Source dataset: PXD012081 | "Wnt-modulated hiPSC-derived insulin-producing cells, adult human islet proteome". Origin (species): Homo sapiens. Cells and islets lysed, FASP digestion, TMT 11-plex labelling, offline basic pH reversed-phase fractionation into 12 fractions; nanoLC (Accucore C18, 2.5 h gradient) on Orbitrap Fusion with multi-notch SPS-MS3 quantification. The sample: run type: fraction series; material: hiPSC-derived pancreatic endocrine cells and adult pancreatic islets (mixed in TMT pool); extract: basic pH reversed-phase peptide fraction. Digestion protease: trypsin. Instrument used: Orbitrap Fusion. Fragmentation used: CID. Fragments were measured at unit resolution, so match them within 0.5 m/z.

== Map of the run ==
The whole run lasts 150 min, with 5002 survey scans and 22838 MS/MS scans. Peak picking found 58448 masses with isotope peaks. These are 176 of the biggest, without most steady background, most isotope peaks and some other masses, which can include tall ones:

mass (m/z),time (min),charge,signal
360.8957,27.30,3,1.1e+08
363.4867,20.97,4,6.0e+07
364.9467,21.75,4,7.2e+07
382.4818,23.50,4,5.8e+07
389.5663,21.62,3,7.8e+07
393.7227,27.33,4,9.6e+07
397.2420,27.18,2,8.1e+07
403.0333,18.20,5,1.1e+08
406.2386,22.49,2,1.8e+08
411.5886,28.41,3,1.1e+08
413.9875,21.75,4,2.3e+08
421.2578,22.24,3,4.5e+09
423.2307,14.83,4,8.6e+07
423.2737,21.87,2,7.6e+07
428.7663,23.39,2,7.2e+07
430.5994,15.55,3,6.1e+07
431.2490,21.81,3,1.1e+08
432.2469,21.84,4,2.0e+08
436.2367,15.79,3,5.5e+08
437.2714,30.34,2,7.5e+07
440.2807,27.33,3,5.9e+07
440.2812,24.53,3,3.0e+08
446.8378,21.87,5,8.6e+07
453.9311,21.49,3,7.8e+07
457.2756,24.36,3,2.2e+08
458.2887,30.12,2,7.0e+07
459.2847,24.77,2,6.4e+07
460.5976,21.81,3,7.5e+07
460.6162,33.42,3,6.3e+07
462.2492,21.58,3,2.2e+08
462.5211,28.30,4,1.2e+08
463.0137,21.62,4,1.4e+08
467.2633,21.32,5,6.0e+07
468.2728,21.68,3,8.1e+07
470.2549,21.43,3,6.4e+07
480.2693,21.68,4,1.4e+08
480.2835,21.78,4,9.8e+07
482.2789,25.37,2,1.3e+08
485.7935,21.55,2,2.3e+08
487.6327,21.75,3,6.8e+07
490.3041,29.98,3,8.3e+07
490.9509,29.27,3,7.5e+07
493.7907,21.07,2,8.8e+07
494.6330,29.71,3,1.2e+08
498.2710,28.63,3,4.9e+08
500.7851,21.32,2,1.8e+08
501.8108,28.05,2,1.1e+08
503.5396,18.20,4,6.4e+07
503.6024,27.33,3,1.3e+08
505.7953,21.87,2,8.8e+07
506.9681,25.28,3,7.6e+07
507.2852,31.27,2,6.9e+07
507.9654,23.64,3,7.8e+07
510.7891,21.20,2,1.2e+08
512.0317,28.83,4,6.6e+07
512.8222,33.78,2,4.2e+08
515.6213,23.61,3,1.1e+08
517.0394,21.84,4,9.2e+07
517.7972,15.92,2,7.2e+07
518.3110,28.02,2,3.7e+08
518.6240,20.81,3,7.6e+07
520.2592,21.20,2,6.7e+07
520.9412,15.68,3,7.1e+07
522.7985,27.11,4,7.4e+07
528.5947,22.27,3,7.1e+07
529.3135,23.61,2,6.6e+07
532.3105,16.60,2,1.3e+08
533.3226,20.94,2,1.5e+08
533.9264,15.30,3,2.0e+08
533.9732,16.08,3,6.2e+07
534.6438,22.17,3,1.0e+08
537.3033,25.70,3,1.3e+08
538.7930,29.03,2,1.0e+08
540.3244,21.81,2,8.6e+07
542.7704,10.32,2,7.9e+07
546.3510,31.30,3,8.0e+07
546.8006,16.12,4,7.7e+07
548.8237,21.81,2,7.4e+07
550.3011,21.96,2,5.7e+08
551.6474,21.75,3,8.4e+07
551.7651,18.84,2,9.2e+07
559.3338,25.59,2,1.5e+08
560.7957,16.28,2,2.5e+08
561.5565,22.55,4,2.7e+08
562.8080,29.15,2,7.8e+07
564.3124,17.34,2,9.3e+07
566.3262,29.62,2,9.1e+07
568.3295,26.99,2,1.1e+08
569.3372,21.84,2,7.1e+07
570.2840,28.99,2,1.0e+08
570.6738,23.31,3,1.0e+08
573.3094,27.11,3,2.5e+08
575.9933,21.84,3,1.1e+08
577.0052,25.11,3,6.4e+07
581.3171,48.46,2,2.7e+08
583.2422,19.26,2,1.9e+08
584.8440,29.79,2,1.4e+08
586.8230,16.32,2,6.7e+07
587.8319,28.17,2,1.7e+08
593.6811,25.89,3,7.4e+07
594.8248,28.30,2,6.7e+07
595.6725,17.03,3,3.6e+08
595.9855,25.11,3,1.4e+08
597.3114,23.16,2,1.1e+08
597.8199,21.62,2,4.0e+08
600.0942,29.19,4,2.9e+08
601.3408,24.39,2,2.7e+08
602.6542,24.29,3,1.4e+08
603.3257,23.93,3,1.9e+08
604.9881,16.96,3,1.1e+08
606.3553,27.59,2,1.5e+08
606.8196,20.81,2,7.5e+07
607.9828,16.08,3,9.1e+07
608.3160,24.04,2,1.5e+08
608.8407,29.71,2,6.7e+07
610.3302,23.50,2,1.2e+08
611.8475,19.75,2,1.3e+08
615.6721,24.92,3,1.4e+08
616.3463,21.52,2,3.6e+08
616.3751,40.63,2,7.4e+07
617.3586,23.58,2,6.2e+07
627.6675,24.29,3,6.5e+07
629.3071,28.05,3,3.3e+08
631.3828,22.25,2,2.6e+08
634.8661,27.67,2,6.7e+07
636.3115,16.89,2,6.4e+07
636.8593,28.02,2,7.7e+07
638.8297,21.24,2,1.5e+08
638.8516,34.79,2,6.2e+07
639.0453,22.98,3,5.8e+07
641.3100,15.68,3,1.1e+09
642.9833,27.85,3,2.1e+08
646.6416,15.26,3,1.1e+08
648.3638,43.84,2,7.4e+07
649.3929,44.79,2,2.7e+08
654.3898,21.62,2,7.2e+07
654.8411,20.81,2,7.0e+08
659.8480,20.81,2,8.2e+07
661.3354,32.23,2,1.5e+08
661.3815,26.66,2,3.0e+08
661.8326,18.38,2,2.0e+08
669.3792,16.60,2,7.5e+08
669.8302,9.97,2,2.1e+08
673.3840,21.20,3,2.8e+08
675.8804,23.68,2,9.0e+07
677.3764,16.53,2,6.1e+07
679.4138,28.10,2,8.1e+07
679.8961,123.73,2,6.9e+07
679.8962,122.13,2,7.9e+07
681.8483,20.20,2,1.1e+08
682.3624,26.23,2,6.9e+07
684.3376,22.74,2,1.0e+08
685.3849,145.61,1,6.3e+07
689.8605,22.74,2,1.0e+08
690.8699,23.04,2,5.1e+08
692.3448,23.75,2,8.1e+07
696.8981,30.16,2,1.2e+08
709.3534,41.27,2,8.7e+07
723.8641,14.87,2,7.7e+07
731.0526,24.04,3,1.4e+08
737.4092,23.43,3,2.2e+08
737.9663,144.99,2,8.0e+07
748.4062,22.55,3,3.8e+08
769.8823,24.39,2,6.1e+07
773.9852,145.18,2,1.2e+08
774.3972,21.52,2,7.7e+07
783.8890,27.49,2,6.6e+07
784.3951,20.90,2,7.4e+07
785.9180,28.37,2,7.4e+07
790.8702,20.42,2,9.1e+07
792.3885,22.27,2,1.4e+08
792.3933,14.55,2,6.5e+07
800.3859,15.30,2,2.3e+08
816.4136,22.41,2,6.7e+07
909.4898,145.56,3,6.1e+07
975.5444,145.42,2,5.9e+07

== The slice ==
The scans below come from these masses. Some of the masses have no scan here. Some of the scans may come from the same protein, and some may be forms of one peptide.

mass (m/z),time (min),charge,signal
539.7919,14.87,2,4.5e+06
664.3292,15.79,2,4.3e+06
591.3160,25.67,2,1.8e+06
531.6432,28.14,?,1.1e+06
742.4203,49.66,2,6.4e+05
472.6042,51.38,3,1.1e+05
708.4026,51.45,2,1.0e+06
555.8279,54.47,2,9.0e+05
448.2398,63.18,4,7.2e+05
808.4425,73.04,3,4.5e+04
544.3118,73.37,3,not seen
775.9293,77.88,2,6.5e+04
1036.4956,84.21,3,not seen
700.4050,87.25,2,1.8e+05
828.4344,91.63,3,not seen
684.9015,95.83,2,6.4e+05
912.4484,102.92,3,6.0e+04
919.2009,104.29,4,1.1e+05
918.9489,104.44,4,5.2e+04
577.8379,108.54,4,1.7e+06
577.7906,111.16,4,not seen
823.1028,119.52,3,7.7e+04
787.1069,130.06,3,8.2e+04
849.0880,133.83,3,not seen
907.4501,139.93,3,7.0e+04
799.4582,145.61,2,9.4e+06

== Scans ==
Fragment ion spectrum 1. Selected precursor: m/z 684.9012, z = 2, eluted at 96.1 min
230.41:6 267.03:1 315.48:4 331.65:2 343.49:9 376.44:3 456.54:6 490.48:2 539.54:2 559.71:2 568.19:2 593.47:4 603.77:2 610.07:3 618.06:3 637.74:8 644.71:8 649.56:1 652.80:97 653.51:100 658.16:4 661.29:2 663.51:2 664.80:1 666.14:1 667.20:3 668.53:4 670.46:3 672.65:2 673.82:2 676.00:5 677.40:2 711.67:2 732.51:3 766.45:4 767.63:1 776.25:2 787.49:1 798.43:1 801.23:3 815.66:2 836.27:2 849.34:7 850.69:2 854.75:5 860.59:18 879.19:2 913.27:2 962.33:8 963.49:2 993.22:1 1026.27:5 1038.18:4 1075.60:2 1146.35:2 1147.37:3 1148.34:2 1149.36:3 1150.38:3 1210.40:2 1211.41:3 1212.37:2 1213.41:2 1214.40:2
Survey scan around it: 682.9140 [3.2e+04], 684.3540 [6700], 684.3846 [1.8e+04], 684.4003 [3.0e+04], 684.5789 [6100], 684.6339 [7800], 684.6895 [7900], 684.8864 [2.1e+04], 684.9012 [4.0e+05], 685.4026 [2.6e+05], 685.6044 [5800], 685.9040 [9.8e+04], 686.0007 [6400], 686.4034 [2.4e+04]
Labelled peaks: 315.48 a1, 343.49 b1, 376.44 y1, 456.54 b2, 490.48 y2, 637.74 y3, 732.51 b4, 766.45 y4, 767.63 y4 iso1
Interpretation: (+229.16)-ILM(+15.99)EFNK(+229.16) (0.90)
Source protein: Structural maintenance of chromosomes protein 3 (SMC3, Q9UQE7)

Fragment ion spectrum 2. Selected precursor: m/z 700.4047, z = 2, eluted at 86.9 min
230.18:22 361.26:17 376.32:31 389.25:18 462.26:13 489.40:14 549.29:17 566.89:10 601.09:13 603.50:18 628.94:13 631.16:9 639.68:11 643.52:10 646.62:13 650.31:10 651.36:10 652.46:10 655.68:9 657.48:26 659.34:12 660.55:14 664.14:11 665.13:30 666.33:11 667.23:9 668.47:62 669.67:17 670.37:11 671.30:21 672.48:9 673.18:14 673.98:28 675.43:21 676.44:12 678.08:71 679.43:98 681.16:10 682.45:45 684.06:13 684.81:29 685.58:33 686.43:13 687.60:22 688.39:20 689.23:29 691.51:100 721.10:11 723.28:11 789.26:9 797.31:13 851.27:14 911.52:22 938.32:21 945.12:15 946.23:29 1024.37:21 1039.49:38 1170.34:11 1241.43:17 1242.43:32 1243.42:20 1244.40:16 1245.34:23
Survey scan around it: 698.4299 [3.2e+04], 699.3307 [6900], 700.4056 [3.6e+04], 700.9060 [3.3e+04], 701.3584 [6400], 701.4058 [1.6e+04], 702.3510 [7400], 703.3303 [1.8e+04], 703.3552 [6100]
Labelled peaks: 361.26 b1, 376.32 y1, 462.26 b2, 489.40 y2, 549.29 b3, 603.50 y3, 691.51 parent-18^2, 797.31 b5, 851.27 y5, 911.52 b6, 938.32 y6, 1024.37 b7, 1039.49 y7
Interpretation: (+229.16)-MTSFTNLK(+229.16) (0.98)
Source protein: Ras-related protein Rab-33A (RAB33A, Q14088)

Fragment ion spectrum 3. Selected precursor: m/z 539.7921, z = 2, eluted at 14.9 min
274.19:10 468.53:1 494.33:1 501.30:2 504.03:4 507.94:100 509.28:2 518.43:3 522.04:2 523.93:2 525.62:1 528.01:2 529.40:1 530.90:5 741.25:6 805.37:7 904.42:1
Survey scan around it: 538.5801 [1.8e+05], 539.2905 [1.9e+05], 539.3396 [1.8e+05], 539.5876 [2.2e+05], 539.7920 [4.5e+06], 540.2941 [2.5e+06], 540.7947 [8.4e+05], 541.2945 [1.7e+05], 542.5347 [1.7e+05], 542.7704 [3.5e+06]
Labelled peaks: 274.19 y2, 501.30 a3, 530.90 parent-18^2, 805.37 b5, 904.42 b6
Interpretation: (+229.16)-EAVM(+15.99)EVR (0.90)
Source protein: Sec1 family domain-containing protein 2 (SCFD2, Q8WU76)

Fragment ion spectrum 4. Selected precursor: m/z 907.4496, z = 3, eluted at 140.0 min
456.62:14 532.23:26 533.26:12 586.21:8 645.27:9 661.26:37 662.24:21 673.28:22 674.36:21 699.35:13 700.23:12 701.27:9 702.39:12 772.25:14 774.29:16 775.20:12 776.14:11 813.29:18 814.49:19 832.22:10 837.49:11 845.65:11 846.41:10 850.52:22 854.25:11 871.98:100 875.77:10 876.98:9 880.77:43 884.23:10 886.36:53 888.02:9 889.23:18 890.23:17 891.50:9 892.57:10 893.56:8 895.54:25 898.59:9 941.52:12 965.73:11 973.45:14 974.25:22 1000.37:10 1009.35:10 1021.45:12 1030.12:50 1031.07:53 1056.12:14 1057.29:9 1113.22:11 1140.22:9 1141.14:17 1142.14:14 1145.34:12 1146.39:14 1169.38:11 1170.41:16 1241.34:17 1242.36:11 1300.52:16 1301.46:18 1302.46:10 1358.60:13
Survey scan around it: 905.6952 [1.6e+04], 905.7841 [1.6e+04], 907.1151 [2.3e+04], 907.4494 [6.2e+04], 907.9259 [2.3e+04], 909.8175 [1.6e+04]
Labelled peaks: 532.23 y4, 533.26 y4 iso1, 661.26 y5, 662.24 y5 iso1, 774.29 y6, 813.29 b5, 832.22 y13^2, 973.45 b14^2, 1030.12 b15^2, 1169.38 b8, 1300.52 b9
Interpretation: (+229.16)-INNEIDQLMNQM(+15.99)QQIETQQR via the M+1 peak (0.50); or (+229.16)-INN(+0.98)EIDQLMNQM(+15.99)QQIETQQR (0.05); or (+229.16)-IN(+0.98)NEIDQLMNQM(+15.99)QQIETQQR (0.05)
Source protein: Structural maintenance of chromosomes protein 3 (SMC3, Q9UQE7), if the peptide is right

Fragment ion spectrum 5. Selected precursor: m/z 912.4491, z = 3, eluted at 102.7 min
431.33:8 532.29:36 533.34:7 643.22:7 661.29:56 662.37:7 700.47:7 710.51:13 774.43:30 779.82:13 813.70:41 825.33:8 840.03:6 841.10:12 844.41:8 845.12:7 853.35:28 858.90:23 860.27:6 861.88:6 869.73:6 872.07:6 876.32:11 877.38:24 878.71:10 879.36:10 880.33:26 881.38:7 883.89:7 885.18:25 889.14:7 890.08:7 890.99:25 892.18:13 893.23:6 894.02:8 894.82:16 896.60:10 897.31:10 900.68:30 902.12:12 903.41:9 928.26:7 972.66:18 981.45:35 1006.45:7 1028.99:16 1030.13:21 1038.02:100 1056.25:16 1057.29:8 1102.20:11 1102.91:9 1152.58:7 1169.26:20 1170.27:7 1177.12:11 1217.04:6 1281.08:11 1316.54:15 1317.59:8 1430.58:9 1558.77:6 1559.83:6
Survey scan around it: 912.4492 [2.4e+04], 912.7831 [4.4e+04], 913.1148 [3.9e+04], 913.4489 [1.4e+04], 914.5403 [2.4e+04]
Labelled peaks: 431.33 y3, 532.29 y4, 533.34 y4 iso1, 643.22 y5-18, 661.29 y5, 662.37 y5 iso1, 700.47 b4, 710.51 y11^2, 774.43 y6, 779.82 b11^2, 844.41 b12-18^2, 853.35 b12^2, 902.12 y7, 928.26 b6, 981.45 b14^2, 1028.99 b15-18^2, 1038.02 b15^2, 1056.25 b7, 1057.29 b7 iso1, 1102.91 b16^2, 1152.58 b8-17, 1217.04 b18^2, 1281.08 b19^2, 1316.54 b9, 1317.59 b9 iso1, 1430.58 b10, 1558.77 b11, 1559.83 b11 iso1
Interpretation: (+229.16)-INNEIDQLM(+15.99)NQM(+15.99)QQIETQQR (0.99)
Source protein: Structural maintenance of chromosomes protein 3 (SMC3, Q9UQE7)

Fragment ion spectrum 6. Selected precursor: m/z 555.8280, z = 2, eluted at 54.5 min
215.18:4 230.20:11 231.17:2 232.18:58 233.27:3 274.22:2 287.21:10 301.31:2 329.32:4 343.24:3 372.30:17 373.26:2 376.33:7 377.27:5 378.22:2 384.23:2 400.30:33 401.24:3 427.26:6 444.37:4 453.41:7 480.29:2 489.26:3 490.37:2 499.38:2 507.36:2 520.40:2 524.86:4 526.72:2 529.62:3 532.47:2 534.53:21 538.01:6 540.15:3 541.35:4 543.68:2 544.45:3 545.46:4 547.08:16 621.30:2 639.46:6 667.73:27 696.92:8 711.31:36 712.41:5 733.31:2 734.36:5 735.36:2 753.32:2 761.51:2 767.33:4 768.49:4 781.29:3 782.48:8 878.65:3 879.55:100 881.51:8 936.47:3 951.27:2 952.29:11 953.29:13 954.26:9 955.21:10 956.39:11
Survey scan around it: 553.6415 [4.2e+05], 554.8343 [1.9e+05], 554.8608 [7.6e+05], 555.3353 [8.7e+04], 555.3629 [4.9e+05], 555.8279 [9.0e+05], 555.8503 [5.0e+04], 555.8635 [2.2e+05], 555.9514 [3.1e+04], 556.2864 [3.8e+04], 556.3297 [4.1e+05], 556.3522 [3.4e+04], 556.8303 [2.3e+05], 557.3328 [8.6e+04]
Labelled peaks: 215.18 y2-17, 232.18 y2, 287.21 b1, 372.30 a2, 400.30 b2, 401.24 b2 iso1, 427.26 y4-17, 444.37 y4, 547.08 parent-18^2, 639.46 a5, 711.31 y7, 712.41 y7 iso1, 879.55 b7, 936.47 b8
Interpretation: (+229.16)-GIPGLPDGR (0.45)
Source protein: Multifunctional protein CAD (CAD, P27708), if the peptide is right

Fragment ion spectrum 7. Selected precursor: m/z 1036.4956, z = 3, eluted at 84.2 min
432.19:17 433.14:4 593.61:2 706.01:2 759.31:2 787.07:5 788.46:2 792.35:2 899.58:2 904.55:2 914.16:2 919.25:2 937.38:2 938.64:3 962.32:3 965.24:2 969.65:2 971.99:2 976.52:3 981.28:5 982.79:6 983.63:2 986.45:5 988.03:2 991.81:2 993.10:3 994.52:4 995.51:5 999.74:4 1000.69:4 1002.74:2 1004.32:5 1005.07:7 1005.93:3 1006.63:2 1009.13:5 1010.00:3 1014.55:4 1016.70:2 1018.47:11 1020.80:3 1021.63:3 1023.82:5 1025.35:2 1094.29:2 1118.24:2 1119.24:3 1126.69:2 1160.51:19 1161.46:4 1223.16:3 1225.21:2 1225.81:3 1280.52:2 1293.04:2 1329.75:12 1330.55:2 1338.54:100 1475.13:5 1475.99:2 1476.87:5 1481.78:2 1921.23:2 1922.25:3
Labelled peaks: 432.19 b2, 433.14 b2 iso1, 919.25 y7, 1021.63 b16-18^2, 1160.51 y19^2, 1338.54 y22^2
Interpretation: (+229.16)-SDPEELREPQQSFSEAQQQLC(+57.02)NTR via the M+1 peak (0.45)
Source protein: Golgin subfamily B member 1 (GOLGB1, Q14789), if the peptide is right

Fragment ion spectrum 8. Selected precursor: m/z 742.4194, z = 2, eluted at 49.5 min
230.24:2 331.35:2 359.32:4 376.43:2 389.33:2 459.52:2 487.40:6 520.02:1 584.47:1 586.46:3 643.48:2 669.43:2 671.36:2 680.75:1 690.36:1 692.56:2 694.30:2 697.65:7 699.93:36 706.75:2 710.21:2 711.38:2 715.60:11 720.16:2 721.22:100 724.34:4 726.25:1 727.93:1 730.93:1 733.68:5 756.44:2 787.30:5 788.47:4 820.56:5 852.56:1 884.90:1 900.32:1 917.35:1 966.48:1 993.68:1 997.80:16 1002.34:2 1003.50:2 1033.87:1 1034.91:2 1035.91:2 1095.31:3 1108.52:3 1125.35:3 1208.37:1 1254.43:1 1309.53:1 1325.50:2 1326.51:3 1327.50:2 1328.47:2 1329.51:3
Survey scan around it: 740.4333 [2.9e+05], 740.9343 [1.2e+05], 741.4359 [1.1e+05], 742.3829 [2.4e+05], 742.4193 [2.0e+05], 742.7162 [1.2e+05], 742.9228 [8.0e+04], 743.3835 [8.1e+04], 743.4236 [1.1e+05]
Labelled peaks: 359.32 b1, 459.52 a2, 487.40 b2, 669.43 a4, 697.65 b4, 733.68 parent-18^2, 997.80 y9
Interpretation: (+229.16)-EQPLPTAEITR (0.99)
Source protein: Zinc finger protein 777 (ZNF777, Q9ULD5)

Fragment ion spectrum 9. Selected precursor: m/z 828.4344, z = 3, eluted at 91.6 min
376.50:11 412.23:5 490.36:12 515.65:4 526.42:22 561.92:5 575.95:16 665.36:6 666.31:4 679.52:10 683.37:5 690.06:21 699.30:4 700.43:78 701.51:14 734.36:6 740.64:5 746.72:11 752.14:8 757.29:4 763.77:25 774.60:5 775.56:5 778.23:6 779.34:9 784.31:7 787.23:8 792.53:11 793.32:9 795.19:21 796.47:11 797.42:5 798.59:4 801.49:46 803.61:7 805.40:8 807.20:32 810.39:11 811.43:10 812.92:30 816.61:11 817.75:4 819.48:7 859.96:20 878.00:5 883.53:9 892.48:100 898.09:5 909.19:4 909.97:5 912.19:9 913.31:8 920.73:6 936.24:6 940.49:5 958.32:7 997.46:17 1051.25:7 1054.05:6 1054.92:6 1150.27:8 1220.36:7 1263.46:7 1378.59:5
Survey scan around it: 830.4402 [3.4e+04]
Labelled peaks: 376.50 y1, 412.23 b5^2, 490.36 y2, 526.42 b7^2, 575.95 b8^2, 683.37 y4-17, 690.06 b10^2, 700.43 y4, 701.51 y4 iso1, 734.36 b4-18, 763.77 b11^2, 774.60 y11^2, 805.40 b5-18, 883.53 b13-18^2, 892.48 b13^2, 940.49 y6-18, 997.46 b15^2, 1378.59 b10
Interpretation: (+229.16)-EHQQALDVLDM(+15.99)EEPINK(+229.16) (0.99)
Source protein: Cell division cycle protein 16 homolog (CDC16, Q13042)

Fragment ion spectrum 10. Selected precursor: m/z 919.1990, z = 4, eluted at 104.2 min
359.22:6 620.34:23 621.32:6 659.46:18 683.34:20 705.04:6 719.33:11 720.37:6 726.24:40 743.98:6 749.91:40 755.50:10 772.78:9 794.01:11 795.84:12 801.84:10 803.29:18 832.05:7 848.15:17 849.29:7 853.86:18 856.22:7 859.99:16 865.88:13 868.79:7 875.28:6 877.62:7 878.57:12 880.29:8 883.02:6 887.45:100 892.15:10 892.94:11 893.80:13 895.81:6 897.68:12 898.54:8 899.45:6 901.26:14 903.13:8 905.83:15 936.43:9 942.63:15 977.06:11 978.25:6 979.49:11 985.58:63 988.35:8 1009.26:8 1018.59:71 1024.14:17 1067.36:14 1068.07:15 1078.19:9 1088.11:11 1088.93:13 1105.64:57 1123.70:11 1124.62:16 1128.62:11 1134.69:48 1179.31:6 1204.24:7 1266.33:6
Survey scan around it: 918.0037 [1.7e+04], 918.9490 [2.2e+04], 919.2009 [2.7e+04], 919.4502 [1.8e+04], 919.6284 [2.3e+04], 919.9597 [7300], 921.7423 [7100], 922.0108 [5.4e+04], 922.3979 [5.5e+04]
Labelled peaks: 359.22 y3, 620.34 y5, 621.32 y5 iso1, 719.33 y6, 720.37 y6 iso1, 726.24 b15^3, 749.91 b16^3, 803.29 b17^3, 865.88 b19^3, 985.58 b22^3, 1018.59 b23^3, 1024.14 b14^2, 1088.93 b15^2, 1105.64 b25^3, 1134.69 b26^3, 1204.24 b17^2
Interpretation: (+229.16)-K(+229.16)NIIEATHM(+15.99)YDNAAEAC(+57.02)STTEEVFNSPR via the M+1 peak (0.98)
Source protein: Rho GTPase-activating protein 35 (ARHGAP35, Q9NRY4)

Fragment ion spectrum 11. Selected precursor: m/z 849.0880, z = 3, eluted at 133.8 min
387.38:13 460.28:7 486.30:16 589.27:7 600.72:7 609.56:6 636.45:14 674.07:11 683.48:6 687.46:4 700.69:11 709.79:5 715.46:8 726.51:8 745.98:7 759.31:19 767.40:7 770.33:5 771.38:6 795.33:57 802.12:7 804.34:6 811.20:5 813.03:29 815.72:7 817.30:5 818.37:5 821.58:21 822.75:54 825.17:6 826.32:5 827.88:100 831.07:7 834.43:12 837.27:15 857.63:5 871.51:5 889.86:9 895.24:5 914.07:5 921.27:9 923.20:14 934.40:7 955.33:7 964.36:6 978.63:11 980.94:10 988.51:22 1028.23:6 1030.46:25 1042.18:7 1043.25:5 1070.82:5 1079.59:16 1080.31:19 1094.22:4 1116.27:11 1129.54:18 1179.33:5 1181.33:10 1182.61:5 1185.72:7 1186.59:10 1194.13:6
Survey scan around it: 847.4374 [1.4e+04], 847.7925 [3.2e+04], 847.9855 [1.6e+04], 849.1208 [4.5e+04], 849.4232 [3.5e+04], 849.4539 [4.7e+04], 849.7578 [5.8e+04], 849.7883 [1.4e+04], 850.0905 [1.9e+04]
Labelled peaks: 387.38 y3, 486.30 y4, 674.07 b11-18^2, 687.46 b5, 715.46 y12^2, 726.51 b12^2, 771.38 y7, 871.51 b7-18, 923.20 b15^2, 934.40 y8, 980.94 b16^2, 988.51 b8, 1030.46 b17^2, 1080.31 b18^2, 1129.54 b19^2
Interpretation: (+229.16)-GESLADSVQTM(+15.99)SC(+57.02)YADVVVLR (0.99)
Source protein: Multifunctional protein CAD (CAD, P27708)

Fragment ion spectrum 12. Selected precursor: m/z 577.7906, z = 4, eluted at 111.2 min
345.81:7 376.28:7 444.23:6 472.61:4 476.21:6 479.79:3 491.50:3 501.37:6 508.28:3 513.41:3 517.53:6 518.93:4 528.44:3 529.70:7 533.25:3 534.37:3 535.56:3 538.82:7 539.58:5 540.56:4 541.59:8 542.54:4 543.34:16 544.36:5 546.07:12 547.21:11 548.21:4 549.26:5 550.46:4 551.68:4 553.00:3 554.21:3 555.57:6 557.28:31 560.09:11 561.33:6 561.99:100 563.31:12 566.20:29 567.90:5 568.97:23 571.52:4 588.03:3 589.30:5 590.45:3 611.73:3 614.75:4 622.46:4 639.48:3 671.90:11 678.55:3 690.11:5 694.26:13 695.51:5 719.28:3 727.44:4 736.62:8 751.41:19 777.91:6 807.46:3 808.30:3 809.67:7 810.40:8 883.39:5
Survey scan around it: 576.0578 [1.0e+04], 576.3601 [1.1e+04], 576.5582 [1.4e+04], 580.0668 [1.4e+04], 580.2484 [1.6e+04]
Labelled peaks: 444.23 b2, 476.21 y4, 543.34 b3, 544.36 b3 iso1, 671.90 y11^2, 694.26 y6, 736.62 y12^2, 751.41 b10^2, 807.46 y7
Interpretation: (+229.16)-DVVM(+15.99)M(+15.99)ENFHHIFATLSR (0.99)
Source protein: Exocyst complex component 1 (EXOC1, Q9NV70)

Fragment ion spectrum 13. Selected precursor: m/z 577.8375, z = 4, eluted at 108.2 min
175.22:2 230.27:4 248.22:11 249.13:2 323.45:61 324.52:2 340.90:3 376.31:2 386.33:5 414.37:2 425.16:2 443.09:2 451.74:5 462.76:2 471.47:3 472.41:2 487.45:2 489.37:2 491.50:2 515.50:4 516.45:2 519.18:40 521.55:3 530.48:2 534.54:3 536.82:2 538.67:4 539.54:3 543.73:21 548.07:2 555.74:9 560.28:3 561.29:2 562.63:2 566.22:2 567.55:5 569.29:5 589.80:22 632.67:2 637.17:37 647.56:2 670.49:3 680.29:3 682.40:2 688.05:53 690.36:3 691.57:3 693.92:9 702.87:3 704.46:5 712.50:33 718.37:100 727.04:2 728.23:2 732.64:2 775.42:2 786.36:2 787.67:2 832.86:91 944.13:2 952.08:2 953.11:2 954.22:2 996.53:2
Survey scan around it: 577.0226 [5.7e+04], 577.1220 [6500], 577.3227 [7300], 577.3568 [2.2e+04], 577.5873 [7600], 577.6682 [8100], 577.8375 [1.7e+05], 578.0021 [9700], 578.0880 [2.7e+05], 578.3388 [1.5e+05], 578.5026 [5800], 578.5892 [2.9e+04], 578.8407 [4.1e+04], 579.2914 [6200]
Labelled peaks: none made
Interpretation: no reliable match

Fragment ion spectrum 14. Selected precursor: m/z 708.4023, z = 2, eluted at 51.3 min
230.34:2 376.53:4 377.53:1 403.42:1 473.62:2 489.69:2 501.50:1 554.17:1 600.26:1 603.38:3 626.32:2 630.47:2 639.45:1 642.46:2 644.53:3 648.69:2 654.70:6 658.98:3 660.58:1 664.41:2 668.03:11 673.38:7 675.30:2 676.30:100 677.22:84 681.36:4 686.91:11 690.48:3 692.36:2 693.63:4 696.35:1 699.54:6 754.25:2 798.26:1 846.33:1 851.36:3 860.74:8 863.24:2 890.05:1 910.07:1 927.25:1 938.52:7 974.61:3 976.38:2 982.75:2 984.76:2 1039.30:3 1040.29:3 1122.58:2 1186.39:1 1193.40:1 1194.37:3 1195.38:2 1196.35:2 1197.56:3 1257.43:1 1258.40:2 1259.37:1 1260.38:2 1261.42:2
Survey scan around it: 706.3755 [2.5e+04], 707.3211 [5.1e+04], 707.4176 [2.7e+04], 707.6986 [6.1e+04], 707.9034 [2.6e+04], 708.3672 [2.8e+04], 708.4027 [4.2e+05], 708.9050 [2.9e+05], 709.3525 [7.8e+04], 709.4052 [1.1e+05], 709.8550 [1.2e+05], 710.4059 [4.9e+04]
Against scan 2, this peptide measures about 16.00 Da heavier. The peaks in common include that scan's y3, y5 and y6.
Labelled peaks: 603.38 y3, 699.54 parent-18^2, 851.36 y5, 938.52 y6
Interpretation: (+229.16)-M(+15.99)TSFTNLK(+229.16) (0.90)
Source protein: Ras-related protein Rab-33A (RAB33A, Q14088)

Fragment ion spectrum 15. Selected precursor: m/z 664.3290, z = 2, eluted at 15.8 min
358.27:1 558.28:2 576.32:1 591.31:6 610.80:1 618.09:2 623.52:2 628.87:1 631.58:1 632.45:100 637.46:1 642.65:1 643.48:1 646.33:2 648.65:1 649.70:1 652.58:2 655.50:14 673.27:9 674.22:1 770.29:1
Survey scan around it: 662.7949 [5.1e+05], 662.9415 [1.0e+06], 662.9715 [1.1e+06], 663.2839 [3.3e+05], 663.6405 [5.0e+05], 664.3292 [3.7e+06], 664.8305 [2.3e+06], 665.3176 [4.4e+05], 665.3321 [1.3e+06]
Labelled peaks: 655.50 parent-18^2, 673.27 b4, 674.22 b4 iso1
Interpretation: (+229.16)-QAEN(+0.98)GM(+15.99)YIR (0.55)
Source protein: Multifunctional protein CAD (CAD, P27708), if the peptide is right

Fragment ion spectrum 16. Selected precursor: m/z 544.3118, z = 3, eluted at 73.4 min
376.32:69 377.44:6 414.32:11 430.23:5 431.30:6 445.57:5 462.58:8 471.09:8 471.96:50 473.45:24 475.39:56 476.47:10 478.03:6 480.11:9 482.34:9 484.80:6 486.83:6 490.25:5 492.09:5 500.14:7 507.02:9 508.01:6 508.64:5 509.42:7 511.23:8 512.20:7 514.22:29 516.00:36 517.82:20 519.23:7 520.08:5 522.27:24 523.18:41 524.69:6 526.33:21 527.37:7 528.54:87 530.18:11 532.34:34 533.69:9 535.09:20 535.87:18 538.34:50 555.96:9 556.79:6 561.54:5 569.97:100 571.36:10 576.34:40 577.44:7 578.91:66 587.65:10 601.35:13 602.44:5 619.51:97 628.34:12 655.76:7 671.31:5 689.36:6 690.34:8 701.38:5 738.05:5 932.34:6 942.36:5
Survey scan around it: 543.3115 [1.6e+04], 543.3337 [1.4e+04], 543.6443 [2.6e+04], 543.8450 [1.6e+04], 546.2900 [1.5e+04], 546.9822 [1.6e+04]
Labelled peaks: 376.32 y1, 377.44 y1 iso1, 414.32 b5^2, 471.96 b6^2, 475.39 y2, 476.47 y2 iso1, 507.02 y7-18^2, 514.22 b2, 516.00 y7^2, 528.54 b7^2, 538.34 parent-18^3, 569.97 b8-18^2, 576.34 y3, 577.44 y3 iso1, 578.91 b8^2, 601.35 b3, 602.44 b3 iso1, 619.51 b9-18^2, 628.34 b9^2
Interpretation: (+229.16)-HFSPEDLTVK(+229.16) (0.99)
Source protein: Alpha-crystallin A chain (CRYAA, P02489)

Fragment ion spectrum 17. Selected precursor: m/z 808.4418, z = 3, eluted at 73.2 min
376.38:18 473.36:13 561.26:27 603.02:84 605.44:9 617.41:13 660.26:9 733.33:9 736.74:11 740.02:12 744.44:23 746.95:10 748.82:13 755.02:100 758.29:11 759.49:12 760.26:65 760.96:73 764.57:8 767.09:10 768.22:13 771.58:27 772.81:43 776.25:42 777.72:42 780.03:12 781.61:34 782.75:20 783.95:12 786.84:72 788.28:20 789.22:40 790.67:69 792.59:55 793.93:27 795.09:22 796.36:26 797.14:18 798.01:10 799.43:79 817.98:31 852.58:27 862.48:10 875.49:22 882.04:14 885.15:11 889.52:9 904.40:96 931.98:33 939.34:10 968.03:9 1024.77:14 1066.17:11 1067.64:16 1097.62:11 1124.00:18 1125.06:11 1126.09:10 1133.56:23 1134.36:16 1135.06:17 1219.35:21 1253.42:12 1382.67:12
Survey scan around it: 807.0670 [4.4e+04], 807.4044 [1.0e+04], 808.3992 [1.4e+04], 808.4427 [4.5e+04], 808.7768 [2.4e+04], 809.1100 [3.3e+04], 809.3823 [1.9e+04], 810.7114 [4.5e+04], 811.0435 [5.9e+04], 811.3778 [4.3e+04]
Labelled peaks: 376.38 y1, 561.26 b3, 603.02 y7^2, 617.41 y4, 660.26 y8^2 or y14^3, 760.96 y10^2, 780.03 b10-18^2, 789.22 b10^2 or b5, 817.98 y11^2, 875.49 y12^2, 904.40 b6, 931.98 y13^2, 939.34 b13^2, 968.03 b14^2, 1024.77 b15^2, 1219.35 b9
Interpretation: (+229.16)-SEDLDN(+0.98)SIDK(+229.16)TEAGIK(+229.16) (0.95)
Source protein: Structural maintenance of chromosomes protein 3 (SMC3, Q9UQE7)

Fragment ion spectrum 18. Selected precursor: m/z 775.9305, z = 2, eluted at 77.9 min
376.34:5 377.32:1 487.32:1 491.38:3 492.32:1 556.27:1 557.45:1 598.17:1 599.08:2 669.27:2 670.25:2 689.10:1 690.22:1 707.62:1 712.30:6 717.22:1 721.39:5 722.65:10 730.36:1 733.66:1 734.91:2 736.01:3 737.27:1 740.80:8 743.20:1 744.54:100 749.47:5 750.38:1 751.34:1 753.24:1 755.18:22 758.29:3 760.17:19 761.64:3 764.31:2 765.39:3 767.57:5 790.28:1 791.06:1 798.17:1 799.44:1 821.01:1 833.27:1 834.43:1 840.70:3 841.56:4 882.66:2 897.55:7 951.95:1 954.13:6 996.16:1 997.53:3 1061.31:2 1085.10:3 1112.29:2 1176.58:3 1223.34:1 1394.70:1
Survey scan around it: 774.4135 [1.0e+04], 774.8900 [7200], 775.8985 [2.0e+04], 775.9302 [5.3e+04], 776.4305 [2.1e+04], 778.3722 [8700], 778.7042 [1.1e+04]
Labelled peaks: 376.34 y1, 377.32 y1 iso1, 491.38 y2, 669.27 b4
Interpretation: (+229.16)-VNLLEM(+15.99)DDK(+229.16) (0.90)
Source protein: Serine/threonine-protein kinase Chk1 (CHEK1, O14757)

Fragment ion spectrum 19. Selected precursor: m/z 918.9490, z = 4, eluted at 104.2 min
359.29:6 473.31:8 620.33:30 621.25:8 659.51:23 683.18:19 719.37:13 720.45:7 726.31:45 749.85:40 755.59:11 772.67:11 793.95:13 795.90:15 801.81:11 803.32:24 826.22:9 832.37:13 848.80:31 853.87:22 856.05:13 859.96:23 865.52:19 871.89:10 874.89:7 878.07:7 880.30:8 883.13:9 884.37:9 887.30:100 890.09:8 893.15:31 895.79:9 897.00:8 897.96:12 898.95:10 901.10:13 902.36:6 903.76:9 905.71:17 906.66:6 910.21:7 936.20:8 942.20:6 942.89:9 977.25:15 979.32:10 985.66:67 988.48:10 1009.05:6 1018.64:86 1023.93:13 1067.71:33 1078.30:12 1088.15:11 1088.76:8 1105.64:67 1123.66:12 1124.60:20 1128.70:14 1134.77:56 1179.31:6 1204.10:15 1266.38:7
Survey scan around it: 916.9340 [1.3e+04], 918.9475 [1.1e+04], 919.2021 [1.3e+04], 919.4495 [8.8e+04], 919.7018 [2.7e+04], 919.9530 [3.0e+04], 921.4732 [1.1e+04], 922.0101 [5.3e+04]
Labelled peaks: 359.29 y3, 473.31 y4, 620.33 y5, 621.25 y5 iso1, 719.37 y6, 720.45 y6 iso1, 726.31 b15^3, 803.32 b17^3, 832.37 b18^3, 942.20 y17^2, 977.25 y8, 985.66 b22^3, 988.48 b13^2, 1018.64 b23^3, 1067.71 b24^3, 1078.30 y9, 1088.76 b15^2, 1105.64 b25^3, 1134.77 b26^3, 1204.10 b17^2, 1266.38 y11
Interpretation: (+229.16)-K(+229.16)NIIEATHM(+15.99)YDNAAEAC(+57.02)STTEEVFNSPR (0.99)
Source protein: Rho GTPase-activating protein 35 (ARHGAP35, Q9NRY4)

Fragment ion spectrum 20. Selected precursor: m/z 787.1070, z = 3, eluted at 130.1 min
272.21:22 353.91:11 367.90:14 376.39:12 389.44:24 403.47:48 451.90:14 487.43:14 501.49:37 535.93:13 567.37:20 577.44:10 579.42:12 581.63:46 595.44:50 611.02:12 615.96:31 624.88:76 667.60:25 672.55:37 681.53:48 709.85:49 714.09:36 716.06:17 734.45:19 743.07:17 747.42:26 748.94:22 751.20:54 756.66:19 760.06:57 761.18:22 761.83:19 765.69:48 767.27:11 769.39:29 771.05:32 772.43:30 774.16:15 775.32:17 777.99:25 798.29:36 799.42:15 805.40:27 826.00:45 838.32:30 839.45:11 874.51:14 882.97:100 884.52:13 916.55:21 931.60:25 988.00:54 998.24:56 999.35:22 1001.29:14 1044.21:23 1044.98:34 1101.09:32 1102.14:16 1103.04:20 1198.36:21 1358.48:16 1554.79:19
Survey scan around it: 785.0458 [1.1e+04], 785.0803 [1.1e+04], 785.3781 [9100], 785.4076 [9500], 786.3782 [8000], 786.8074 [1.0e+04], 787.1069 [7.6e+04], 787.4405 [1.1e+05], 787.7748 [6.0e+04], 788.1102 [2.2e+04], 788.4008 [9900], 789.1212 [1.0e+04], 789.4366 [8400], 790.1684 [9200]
Labelled peaks: 272.21 y2, 367.90 b2^2, 403.47 b3^2, 451.90 b4^2, 501.49 b5^2, 581.63 b6^2, 595.44 y5, 624.88 b7^2, 672.55 b8-18^2, 681.53 b8^2, 734.45 b2, 761.83 b9^2, 777.99 y13^2, 805.40 b3, 826.00 b10^2, 838.32 y7, 839.45 y7 iso1, 882.97 b11^2, 884.52 b4-18, 931.60 b12^2, 988.00 b13^2, 998.24 y8, 999.35 y8 iso1, 1044.98 b14^2, 1198.36 y10, 1358.48 y11, 1554.79 y13
Interpretation: (+229.16)-K(+229.16)FAPVC(+57.02)SIC(+57.02)ENPIIPR (0.99)
Source protein: Filamin-binding LIM protein 1 (FBLIM1, Q8WUP2)

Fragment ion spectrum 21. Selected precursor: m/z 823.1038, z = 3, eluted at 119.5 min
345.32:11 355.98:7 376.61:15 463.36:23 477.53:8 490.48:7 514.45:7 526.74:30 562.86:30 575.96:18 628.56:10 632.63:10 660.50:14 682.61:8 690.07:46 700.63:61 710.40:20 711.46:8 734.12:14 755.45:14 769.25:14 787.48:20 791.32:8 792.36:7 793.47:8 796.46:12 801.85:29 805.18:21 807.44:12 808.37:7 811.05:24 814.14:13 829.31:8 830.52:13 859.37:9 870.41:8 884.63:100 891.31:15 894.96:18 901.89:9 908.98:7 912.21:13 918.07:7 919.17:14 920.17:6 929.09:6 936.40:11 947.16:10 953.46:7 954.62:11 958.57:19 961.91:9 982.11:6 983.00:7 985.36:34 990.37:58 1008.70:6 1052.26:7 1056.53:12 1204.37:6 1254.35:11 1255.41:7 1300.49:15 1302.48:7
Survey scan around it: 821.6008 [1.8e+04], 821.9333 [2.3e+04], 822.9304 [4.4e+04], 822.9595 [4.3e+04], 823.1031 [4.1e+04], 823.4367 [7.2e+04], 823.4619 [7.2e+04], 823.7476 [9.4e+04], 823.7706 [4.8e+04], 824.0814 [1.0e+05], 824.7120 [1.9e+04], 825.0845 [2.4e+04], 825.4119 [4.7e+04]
Against scan 9, this peptide measures about 15.99 Da lighter. Shared peaks include scan 9's b7^2, b8^2, b10^2, y2 and y4. Shifted by that mass, divided by the ion's charge: that scan's b11^2 to 755.45, b13^2 to 884.63.
Labelled peaks: 376.61 y1 or b4^2, 490.48 y2, 526.74 b7^2, 575.96 b8^2, 632.63 b9^2, 682.61 y4-18, 690.07 b10^2, 700.63 y4, 755.45 b11^2, 811.05 b12-18^2, 814.14 y12-18^2, 884.63 b13^2, 958.57 y6
Interpretation: (+229.16)-EHQQALDVLDMEEPINK(+229.16) (0.99)
Source protein: Cell division cycle protein 16 homolog (CDC16, Q13042)

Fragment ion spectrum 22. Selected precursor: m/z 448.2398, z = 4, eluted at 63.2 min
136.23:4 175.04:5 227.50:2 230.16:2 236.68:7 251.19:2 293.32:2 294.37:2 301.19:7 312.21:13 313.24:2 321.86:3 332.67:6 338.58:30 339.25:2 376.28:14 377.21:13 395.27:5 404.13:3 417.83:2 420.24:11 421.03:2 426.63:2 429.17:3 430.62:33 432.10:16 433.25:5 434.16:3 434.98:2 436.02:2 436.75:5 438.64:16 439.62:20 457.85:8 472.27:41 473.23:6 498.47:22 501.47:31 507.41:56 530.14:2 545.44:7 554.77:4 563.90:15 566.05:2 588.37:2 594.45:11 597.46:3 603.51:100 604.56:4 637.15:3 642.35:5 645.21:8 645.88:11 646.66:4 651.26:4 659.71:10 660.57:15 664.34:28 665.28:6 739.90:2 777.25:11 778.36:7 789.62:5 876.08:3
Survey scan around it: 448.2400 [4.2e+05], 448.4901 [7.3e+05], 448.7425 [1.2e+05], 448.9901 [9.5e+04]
Labelled peaks: 136.23 immonium Y, 175.04 y1, 312.21 y2, 338.58 y8^3, 376.28 y9^3, 395.27 y6^2, 430.62 y10^3 or b2, 438.64 y7^2, 457.85 b6^2, 472.27 y3, 473.23 y3 iso1, 498.47 y8-18^2, 501.47 b7^2 or b3, 507.41 y8^2, 563.90 y9^2, 594.45 b9-18^2, 603.51 b9^2, 642.35 y5, 645.21 y10^2, 659.71 b10^2, 664.34 b4, 665.28 b4 iso1, 739.90 b11^2, 789.62 y6
Interpretation: (+229.16)-SLAYIHSFGIC(+57.02)HR (0.99)
Source protein: Glycogen synthase kinase-3 beta (GSK3B, P49841)

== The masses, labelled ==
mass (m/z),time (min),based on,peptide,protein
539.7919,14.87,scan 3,(+229.16)-EAVM(+15.99)EVR,SCFD2
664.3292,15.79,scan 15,(+229.16)-QAEN(+0.98)GM(+15.99)YIR (uncertain),"CAD, if the peptide is right"
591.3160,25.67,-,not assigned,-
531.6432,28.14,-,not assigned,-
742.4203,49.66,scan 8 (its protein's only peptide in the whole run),(+229.16)-EQPLPTAEITR,ZNF777 (rests on one peptide)
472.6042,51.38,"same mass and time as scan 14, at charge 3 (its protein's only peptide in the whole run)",(+229.16)-M(+15.99)TSFTNLK(+229.16),RAB33A (rests on one peptide)
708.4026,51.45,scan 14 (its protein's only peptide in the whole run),(+229.16)-M(+15.99)TSFTNLK(+229.16),RAB33A (rests on one peptide)
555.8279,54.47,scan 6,(+229.16)-GIPGLPDGR (only a guess),"CAD, if the peptide is right"
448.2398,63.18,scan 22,(+229.16)-SLAYIHSFGIC(+57.02)HR,GSK3B
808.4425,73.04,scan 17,(+229.16)-SEDLDN(+0.98)SIDK(+229.16)TEAGIK(+229.16),SMC3
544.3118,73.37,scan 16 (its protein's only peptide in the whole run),(+229.16)-HFSPEDLTVK(+229.16),CRYAA (rests on one peptide)
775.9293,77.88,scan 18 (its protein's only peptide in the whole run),(+229.16)-VNLLEM(+15.99)DDK(+229.16),CHEK1 (rests on one peptide)
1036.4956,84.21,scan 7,(+229.16)-SDPEELREPQQSFSEAQQQLC(+57.02)NTR via the M+1 peak (only a guess),"GOLGB1, if the peptide is right"
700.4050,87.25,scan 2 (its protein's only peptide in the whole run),(+229.16)-MTSFTNLK(+229.16),RAB33A (rests on one peptide)
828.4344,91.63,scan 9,(+229.16)-EHQQALDVLDM(+15.99)EEPINK(+229.16),CDC16
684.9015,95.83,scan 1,(+229.16)-ILM(+15.99)EFNK(+229.16),SMC3
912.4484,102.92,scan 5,(+229.16)-INNEIDQLM(+15.99)NQM(+15.99)QQIETQQR,SMC3
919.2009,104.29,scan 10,(+229.16)-K(+229.16)NIIEATHM(+15.99)YDNAAEAC(+57.02)STTEEVFNSPR via the M+1 peak,ARHGAP35
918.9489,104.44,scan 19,(+229.16)-K(+229.16)NIIEATHM(+15.99)YDNAAEAC(+57.02)STTEEVFNSPR,ARHGAP35
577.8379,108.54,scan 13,not assigned,-
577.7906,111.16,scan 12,(+229.16)-DVVM(+15.99)M(+15.99)ENFHHIFATLSR,EXOC1
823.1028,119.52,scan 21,(+229.16)-EHQQALDVLDMEEPINK(+229.16),CDC16
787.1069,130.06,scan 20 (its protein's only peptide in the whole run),(+229.16)-K(+229.16)FAPVC(+57.02)SIC(+57.02)ENPIIPR,FBLIM1 (rests on one peptide)
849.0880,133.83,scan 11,(+229.16)-GESLADSVQTM(+15.99)SC(+57.02)YADVVVLR,CAD
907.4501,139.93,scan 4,(+229.16)-INNEIDQLMNQM(+15.99)QQIETQQR via the M+1 peak (uncertain),"SMC3, if the peptide is right"
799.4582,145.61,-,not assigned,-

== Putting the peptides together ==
- Scans 1, 5 and 17: 3 peptides of Structural maintenance of chromosomes protein 3 (SMC3, Q9UQE7). These scans cover residues 572-578, 707-726 and 880-895 of its 1217 residues. Scan 4 may belong here too.